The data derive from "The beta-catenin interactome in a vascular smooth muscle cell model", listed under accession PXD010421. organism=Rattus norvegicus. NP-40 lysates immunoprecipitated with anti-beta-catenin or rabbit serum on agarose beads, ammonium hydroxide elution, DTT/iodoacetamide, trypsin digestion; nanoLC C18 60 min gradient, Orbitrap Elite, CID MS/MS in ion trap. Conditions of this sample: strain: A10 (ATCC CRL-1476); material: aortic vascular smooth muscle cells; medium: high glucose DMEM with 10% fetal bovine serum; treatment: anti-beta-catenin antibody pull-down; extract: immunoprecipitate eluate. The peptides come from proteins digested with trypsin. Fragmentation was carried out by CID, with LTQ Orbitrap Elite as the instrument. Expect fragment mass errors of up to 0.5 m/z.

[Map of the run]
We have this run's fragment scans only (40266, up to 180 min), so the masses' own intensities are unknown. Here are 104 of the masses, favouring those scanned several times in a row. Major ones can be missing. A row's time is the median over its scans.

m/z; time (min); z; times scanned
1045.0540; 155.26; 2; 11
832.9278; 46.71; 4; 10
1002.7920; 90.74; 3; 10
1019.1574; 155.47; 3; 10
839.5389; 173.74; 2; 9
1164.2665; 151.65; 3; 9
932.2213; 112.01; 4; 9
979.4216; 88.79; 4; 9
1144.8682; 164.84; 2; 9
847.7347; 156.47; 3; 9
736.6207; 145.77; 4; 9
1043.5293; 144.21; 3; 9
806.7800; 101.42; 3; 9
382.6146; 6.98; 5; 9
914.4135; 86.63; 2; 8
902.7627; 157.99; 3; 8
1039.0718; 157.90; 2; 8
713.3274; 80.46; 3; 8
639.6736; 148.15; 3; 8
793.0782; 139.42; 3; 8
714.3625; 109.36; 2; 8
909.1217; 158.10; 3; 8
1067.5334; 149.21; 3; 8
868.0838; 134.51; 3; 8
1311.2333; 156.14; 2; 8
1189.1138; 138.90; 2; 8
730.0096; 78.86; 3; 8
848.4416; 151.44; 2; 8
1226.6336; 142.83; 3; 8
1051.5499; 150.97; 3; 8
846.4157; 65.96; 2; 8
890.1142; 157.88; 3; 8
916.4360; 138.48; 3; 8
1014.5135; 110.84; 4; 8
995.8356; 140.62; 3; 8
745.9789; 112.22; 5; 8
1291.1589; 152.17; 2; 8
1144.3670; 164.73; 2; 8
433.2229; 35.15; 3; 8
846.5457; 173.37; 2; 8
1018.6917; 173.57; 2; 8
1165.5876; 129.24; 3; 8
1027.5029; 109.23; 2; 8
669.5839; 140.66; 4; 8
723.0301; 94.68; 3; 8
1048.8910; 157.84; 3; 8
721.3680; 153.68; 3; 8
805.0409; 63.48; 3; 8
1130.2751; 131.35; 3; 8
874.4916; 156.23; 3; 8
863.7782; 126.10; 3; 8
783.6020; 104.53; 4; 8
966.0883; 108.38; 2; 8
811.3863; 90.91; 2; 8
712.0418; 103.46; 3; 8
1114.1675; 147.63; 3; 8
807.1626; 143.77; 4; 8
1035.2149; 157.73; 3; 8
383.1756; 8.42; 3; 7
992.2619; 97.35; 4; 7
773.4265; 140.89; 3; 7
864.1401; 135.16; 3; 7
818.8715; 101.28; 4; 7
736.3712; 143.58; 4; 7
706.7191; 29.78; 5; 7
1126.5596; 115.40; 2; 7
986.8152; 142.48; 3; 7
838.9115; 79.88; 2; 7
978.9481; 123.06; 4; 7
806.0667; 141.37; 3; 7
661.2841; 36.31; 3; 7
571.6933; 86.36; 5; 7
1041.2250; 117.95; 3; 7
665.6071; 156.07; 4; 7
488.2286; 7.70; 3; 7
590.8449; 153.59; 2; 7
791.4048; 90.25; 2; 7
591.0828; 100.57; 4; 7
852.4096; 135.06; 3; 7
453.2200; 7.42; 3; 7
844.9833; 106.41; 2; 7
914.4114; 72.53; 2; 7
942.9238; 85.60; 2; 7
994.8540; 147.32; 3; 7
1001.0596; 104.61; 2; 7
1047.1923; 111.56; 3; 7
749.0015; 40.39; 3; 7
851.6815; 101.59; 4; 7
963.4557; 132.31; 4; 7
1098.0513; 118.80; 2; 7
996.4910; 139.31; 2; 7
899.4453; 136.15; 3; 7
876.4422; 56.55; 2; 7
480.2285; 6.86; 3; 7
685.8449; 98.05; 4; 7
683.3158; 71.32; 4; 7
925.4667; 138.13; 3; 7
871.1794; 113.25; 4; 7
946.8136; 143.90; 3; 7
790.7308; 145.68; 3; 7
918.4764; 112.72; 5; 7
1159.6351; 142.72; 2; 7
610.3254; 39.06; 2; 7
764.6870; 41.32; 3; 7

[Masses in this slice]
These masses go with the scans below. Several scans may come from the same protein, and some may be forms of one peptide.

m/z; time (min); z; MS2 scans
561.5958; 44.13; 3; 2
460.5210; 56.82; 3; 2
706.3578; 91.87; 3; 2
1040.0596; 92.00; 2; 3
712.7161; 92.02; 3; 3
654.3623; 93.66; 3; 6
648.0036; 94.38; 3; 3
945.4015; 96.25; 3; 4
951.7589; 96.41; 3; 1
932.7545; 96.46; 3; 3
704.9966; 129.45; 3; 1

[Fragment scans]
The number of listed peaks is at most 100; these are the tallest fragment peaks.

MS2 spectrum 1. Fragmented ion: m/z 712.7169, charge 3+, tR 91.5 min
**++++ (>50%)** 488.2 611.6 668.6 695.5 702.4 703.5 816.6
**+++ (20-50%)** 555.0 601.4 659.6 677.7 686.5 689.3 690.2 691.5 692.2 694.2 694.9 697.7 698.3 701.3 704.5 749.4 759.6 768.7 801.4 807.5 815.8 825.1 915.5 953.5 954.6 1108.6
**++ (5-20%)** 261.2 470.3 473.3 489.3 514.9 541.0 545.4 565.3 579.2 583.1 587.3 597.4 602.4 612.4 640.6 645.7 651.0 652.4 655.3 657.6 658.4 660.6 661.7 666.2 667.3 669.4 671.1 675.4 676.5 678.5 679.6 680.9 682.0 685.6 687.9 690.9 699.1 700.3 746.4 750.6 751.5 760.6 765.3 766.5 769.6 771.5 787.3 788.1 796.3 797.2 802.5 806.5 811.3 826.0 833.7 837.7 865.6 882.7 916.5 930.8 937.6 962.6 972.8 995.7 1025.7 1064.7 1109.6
Peak assignments: 488.2: y4, 601.4: y5, 702.4: y6, 801.4: y7, 915.5: y8, 514.9: y9(2+), 694.2: y12(2+), 749.4: b7, 1108.6: b10, 555.0: b10(2+), 611.6: b11(2+), 668.6: b12(2+), 768.7: b14(2+), 825.1: b15(2+), 995.7: b18(2+), 759.6: b14-H2O(2+), 489.3: y4 M+1, 602.4: y5 M+1, 750.6: b7 M+1, 802.5: y7 M+1, 916.5: y8 M+1, 1109.6: b10 M+1
Matches:
1) [Carbamidomethyl]-GIDIHGVPYVINVTLPDEK - 55%
2) GIDIH[Carbamidomethyl]GVPYVINVTLPDEK - 15%
Positional isomers that this scan does not fully resolve.
Protein: ATP-dependent RNA helicase DDX1 (Ddx1, Q641Y8), if the peptide is right

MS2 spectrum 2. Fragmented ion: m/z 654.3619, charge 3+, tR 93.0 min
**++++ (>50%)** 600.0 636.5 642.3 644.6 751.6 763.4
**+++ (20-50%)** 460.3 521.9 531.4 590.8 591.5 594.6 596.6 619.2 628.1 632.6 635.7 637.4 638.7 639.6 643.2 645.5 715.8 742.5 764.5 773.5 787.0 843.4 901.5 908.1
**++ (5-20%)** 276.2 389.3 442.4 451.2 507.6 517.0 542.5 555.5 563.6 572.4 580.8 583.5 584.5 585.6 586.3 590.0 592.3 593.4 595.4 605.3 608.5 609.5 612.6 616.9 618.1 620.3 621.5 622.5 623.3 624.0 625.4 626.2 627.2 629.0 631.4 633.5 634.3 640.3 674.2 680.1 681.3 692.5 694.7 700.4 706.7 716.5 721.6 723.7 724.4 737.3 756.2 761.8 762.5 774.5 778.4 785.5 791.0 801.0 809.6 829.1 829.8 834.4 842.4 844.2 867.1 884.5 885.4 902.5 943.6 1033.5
Peak assignments: 276.2: y2, 389.3: y3, 460.3: y4, 531.4: y5, 644.6: y6, 773.5: y7, 901.5: y8, 600.0: y11(2+), 635.7: y12(2+), 692.5: b6, 763.4: b7, 751.6: b14(2+), 787.0: b15(2+), 908.1: b17(2+), 521.9: b10-H2O(2+), 764.5: b7 M+1, 774.5: y7 M+1, 902.5: y8 M+1
Matches:
1) [Carbamidomethyl]-GHVDILAPTVQELAALEK - 50%
2) GH[Carbamidomethyl]VDILAPTVQELAALEK - 20%
Positional isomers that this scan does not fully resolve.
Protein: ATP-dependent RNA helicase DDX1 (Ddx1, Q641Y8), if the peptide is right

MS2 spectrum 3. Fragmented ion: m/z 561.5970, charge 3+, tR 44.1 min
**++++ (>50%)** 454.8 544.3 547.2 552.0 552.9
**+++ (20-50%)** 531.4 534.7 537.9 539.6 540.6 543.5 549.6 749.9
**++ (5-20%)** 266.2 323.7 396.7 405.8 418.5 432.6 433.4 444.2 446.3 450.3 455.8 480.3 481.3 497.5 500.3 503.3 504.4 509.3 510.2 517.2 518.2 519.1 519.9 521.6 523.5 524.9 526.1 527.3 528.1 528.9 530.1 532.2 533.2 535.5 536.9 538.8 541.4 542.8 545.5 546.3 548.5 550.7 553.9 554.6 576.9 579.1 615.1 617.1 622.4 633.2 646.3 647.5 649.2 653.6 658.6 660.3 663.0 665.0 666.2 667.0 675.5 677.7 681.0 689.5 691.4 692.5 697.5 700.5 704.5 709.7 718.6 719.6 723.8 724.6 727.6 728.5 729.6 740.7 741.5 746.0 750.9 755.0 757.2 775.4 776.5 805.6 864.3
Peak assignments: nothing assigned
Matches: no reliable match

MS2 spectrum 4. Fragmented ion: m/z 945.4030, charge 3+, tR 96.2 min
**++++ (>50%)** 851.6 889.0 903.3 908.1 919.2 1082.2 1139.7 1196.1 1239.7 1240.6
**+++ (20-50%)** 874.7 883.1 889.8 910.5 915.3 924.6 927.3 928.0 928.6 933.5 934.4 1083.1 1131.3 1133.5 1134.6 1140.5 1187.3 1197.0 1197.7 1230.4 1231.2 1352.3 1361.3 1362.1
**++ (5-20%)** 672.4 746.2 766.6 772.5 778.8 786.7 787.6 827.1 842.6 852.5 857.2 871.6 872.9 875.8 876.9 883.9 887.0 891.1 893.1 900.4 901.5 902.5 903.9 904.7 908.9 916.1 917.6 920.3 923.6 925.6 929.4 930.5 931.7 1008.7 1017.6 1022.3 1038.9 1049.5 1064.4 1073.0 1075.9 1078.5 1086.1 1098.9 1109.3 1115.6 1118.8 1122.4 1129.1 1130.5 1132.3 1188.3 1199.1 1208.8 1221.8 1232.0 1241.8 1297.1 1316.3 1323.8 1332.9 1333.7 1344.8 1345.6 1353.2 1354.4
Peak assignments: 1133.5: y11, 915.3: y17(2+), 1082.2: y20(2+), 1139.7: y21(2+), 1196.1: y22(2+), 1239.7: y23(2+), 1361.3: y25(2+), 919.2: b8, 786.7: b14(2+), 851.6: b15(2+), 920.3: b8 M+1, 1134.6: y11 M+1
Matches:
1) IGWSLDSC[Carbamidomethyl]STQLGEEPFSYGYGGTGK with a calcium ion in place of two protons (+37.947 Da) (unlocalised) - 40%
Protein: Heterogeneous nuclear ribonucleoprotein U-like 1 (Hnrnpul1, D4A962), if the peptide is right

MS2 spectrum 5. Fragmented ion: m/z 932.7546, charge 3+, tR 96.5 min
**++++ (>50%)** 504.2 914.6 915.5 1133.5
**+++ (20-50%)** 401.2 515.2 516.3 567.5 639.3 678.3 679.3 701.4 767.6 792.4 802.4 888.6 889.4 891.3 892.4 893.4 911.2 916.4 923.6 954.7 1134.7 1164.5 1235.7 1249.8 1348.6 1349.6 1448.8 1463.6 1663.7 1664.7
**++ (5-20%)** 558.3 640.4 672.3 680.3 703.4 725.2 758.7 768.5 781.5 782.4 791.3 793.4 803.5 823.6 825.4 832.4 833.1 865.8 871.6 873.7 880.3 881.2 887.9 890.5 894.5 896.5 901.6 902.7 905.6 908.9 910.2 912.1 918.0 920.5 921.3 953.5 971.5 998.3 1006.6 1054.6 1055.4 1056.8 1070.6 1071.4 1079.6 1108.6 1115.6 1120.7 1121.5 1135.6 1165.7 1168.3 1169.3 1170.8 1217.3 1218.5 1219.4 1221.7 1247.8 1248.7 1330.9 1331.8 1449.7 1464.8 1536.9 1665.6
Peak assignments: 639.3: y7, 802.4: y8, 889.4: y9, 1133.5: y11, 567.5: y11(2+), 1448.8: y14, 725.2: y14(2+), 781.5: y15(2+), 1120.7: y21(2+), 672.3: b6, 1348.6: b12, 703.4: b13(2+), 1663.7: b15, 832.4: b15(2+), 954.7: b17(2+), 1079.6: b19(2+), 401.2: y5-H2O, 823.6: b15-H2O(2+), 1070.6: b19-H2O(2+), 1218.5: b11-NH3 or b22(2+), 640.4: y7 M+1, 803.5: y8 M+1, 890.5: y9 M+1, 1134.7: y11 M+1, 1349.6: b12 M+1, 1449.7: y14 M+1, 1664.7: b15 M+1
Matches:
1) IGWSLDSC[Carbamidomethyl]STQLGEEPFSYGYGGTGK - 90%
Protein: Heterogeneous nuclear ribonucleoprotein U-like 1 (Hnrnpul1, D4A962)

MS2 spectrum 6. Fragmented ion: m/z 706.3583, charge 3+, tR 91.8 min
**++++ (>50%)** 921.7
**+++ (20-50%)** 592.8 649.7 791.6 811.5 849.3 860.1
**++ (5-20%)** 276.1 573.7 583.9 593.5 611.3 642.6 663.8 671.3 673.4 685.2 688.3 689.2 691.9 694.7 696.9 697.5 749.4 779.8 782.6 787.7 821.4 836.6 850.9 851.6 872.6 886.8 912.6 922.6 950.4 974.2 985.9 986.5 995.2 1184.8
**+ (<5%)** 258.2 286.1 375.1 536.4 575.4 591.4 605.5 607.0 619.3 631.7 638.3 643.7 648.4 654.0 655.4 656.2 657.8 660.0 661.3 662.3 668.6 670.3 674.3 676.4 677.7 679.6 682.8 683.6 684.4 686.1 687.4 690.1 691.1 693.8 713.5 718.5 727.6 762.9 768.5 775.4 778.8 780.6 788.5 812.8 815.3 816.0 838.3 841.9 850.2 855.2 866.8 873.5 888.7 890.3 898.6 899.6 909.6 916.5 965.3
Peak assignments: 276.1: y2, 791.6: y14(2+), 860.1: y15(2+), 611.3: y16(3+), 974.2: y17(2+), 649.7: y17(3+), 286.1: b3, 536.4: b5, 593.5: b6, 921.7: b17(2+), 782.6: y14-H2O(2+), 573.7: y15(3+) or b11-H2O(2+)
Matches:
1) GIDIHGVPYVINVTLPDEK + a calcium ion in place of two protons (+37.947 Da) (site open) - 90%
Protein: ATP-dependent RNA helicase DDX1 (Ddx1, Q641Y8)

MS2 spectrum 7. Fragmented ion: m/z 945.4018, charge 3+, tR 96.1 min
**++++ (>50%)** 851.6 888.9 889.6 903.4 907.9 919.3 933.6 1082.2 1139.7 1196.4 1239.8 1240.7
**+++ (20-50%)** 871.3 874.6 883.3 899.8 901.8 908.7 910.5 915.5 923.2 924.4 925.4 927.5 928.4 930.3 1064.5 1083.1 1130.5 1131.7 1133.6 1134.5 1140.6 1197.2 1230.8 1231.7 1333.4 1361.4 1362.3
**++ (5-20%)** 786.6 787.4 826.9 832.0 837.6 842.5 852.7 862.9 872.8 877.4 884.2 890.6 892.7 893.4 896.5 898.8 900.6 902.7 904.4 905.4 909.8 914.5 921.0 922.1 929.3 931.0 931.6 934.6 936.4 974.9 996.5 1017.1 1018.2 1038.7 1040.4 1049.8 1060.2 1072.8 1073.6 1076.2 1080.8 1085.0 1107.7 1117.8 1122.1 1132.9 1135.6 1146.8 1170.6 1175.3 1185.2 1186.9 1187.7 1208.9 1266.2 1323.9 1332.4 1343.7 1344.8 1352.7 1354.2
Peak assignments: 889.6: y9, 1133.6: y11, 1038.7: y19(2+), 1082.2: y20(2+), 1139.7: y21(2+), 1196.4: y22(2+), 1239.8: y23(2+), 1361.4: y25(2+), 919.3: b8, 851.6: b15(2+), 1017.1: b18(2+), 890.6: y9 M+1, 1134.5: y11 M+1
Matches:
1) IGWSLDSC[Carbamidomethyl]STQLGEEPFSYGYGGTGK with a calcium ion in place of two protons (+37.947 Da) (unlocalised) - 40%
Protein: Heterogeneous nuclear ribonucleoprotein U-like 1 (Hnrnpul1, D4A962), if the peptide is right

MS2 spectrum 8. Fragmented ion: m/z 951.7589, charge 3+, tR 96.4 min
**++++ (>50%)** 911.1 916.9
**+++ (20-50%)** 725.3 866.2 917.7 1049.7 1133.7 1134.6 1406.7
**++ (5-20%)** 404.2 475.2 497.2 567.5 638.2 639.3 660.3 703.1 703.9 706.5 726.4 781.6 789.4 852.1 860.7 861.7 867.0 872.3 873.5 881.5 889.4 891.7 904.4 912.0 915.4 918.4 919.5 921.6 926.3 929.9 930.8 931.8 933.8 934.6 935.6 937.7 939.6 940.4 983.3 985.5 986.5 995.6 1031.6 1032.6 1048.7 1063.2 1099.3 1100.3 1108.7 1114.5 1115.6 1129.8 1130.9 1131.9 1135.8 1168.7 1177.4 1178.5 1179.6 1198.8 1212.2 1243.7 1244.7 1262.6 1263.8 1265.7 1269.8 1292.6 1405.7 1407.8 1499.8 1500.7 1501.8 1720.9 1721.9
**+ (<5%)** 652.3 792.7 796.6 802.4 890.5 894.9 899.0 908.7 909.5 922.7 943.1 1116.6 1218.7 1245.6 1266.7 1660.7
Peak assignments: nothing assigned
Matches: unidentified

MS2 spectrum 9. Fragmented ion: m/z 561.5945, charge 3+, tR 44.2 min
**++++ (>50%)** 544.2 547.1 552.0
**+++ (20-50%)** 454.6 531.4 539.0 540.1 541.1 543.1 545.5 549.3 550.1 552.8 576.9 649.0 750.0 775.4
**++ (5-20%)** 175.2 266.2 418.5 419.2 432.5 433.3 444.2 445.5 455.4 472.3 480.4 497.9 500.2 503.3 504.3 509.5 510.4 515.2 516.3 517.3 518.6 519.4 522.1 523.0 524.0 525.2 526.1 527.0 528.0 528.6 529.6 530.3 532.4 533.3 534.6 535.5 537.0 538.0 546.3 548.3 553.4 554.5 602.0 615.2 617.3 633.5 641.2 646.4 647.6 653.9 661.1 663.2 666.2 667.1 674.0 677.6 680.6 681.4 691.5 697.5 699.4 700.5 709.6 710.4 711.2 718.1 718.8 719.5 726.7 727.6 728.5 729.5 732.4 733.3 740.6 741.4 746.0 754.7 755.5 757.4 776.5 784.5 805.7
Peak assignments: 175.2: y1, 531.4: y4, 646.4: y5, 775.4: y6, 515.2: y8(2+), 700.5: y11(2+), 750.0: y12(2+), 454.6: b8(2+), 519.4: b9(2+), 576.9: b10(2+), 697.5: b12(2+), 757.4: y6-H2O, 532.4: y4 M+1, 776.5: y6 M+1
Matches:
1) AIVIC[Carbamidomethyl]PTDEDLKDR, carrying a calcium ion in place of two protons (+37.947 Da) at an undetermined site - 40%
Protein: Heterogeneous nuclear ribonucleoprotein U-like 1 (Hnrnpul1, D4A962), if the peptide is right

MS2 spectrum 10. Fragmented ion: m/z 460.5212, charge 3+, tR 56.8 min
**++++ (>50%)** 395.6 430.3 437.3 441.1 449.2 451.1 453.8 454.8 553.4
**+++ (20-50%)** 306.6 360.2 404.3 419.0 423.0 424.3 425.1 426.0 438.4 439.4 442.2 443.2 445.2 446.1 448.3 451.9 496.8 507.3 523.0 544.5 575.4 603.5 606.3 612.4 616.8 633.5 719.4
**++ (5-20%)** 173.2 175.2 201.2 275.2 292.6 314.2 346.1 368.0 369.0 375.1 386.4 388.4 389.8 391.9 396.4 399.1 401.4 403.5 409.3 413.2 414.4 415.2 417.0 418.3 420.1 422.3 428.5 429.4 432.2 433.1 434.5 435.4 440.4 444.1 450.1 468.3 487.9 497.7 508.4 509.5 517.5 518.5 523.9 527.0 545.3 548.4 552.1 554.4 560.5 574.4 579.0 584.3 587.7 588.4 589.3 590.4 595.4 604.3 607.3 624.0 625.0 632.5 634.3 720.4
Peak assignments: 175.2: y1, 360.2: y3, 507.3: y4, 468.3: y7(2+), 553.4: y9(2+), 633.5: y10(2+), 275.2: b2, 346.1: b3, 445.2: b4, 306.6: b5(2+), 437.3: b7(2+), 603.5: b10(2+), 454.8: precursor-H2O(3+), 508.4: y4 M+1
Matches:
1) NC[Carbamidomethyl]AVEFNFGQR with a calcium ion in place of two protons (+37.947 Da) (unlocalised) - 90%
Protein: Heterogeneous nuclear ribonucleoprotein U-like 1 (Hnrnpul1, D4A962)

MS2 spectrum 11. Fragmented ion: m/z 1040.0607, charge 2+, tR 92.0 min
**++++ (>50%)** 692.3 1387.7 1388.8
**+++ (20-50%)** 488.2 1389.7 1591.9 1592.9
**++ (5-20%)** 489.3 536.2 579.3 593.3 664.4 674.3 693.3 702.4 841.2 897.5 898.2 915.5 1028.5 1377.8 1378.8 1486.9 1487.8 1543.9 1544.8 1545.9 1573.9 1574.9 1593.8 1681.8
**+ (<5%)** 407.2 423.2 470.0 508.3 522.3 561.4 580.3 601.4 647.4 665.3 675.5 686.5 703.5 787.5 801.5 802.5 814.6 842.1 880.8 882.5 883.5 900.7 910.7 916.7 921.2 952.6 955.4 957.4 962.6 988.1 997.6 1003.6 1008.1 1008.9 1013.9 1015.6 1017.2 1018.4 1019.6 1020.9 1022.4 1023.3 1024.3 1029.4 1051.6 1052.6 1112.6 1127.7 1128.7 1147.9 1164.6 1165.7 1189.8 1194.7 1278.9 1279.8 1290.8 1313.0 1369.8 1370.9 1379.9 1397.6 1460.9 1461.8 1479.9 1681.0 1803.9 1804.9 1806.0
Against scan 6, the neutral mass is about 37.95 Da lighter. The peaks in common include that scan's b5 and b6. Moved by the same mass, divided by the ion's charge: scan 6's y15(2+) to 841.2.
Peak assignments: 488.2: y4, 601.4: y5, 702.4: y6, 801.5: y7, 915.5: y8, 1028.5: y9, 1127.7: y10, 1290.8: y11, 1387.7: y12, 1486.9: y13, 1543.9: y14, 1681.0: y15, 841.2: y15(2+), 536.2: b5, 593.3: b6, 692.3: b7, 952.6: b9, 1051.6: b10, 1164.6: b11, 1377.8: b13, 1591.9: b15, 1803.9: b17, 1369.8: y12-H2O, 674.3: b7-H2O, 1460.9: b14-H2O, 1461.8: b14-NH3, 1573.9: b15-H2O, 1574.9: b15-NH3, 508.3: a5, 664.4: a7, 489.3: y4 M+1, 675.5: b7-H2O M+1, 693.3: b7 M+1, 703.5: y6 M+1, 802.5: y7 M+1, 916.7: y8 M+1, 1029.4: y9 M+1, 1052.6: b10 M+1, 1128.7: y10 M+1, 1165.7: b11 M+1, 1370.9: y12-H2O M+1, 1378.8: b13 M+1, 1388.8: y12 M+1, 1487.8: y13 M+1, 1544.8: y14 M+1, 1592.9: b15 M+1, 1804.9: b17 M+1
Matches:
1) GIDIHGVPYVINVTLPDEK - 99%
Protein: ATP-dependent RNA helicase DDX1 (Ddx1, Q641Y8)

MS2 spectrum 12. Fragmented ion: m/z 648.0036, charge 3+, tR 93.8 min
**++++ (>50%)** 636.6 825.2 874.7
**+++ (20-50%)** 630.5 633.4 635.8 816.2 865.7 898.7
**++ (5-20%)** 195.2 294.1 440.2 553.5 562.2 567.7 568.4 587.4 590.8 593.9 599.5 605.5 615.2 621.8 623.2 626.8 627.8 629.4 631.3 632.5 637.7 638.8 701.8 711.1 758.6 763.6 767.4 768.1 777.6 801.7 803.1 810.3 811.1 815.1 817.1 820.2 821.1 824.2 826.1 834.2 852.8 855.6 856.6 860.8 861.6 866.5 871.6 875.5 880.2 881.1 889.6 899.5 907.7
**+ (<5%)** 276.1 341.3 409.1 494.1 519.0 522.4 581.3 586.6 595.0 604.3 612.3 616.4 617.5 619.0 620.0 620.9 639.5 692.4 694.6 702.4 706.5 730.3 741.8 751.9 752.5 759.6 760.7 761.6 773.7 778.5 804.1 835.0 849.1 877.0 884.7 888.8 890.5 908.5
Peak assignments: nothing assigned
Matches: none found

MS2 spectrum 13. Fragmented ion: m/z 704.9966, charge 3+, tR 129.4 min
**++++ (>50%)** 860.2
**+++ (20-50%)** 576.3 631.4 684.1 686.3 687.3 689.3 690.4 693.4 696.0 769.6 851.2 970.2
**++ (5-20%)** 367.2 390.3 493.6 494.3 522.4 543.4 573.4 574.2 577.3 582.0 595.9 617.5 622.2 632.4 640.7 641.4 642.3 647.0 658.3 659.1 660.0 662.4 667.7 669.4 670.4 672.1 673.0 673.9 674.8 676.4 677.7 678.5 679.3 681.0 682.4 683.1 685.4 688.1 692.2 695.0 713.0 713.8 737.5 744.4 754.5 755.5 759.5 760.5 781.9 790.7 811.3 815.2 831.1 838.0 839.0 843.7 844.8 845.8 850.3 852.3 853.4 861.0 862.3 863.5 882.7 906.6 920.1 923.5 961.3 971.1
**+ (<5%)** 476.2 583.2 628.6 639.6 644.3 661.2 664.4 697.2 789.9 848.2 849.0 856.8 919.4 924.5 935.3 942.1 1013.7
Peak assignments: nothing assigned
Matches: no peptide assigned

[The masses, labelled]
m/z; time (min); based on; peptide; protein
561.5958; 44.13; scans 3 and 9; AIVIC[Carbamidomethyl]PTDEDLKDR + a calcium ion in place of two protons (+37.947 Da) (site open) (only a guess); Hnrnpul1, if the peptide is right
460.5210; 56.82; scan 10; NC[Carbamidomethyl]AVEFNFGQR, carrying a calcium ion in place of two protons (+37.947 Da) at an undetermined site; Hnrnpul1
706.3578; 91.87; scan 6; GIDIHGVPYVINVTLPDEK + a calcium ion in place of two protons (+37.947 Da) (site open); Ddx1
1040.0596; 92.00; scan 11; GIDIHGVPYVINVTLPDEK; Ddx1
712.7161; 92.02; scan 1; [Carbamidomethyl]-GIDIHGVPYVINVTLPDEK (uncertain); Ddx1, if the peptide is right
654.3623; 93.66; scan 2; [Carbamidomethyl]-GHVDILAPTVQELAALEK (only a guess); Ddx1, if the peptide is right
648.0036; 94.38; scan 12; not assigned; -
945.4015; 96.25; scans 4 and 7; IGWSLDSC[Carbamidomethyl]STQLGEEPFSYGYGGTGK with a calcium ion in place of two protons (+37.947 Da); the site is not settled (only a guess); Hnrnpul1, if the peptide is right
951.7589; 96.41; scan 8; not assigned; -
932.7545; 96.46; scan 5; IGWSLDSC[Carbamidomethyl]STQLGEEPFSYGYGGTGK; Hnrnpul1
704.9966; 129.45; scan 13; not assigned; -

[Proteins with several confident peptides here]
- Scans 5 and 10: 2 peptides of Heterogeneous nuclear ribonucleoprotein U-like 1 (Hnrnpul1, D4A962). These scans cover residues 286-311 and 378-388 of its 860 residues. Scans 4, 7 and 9 may belong here too.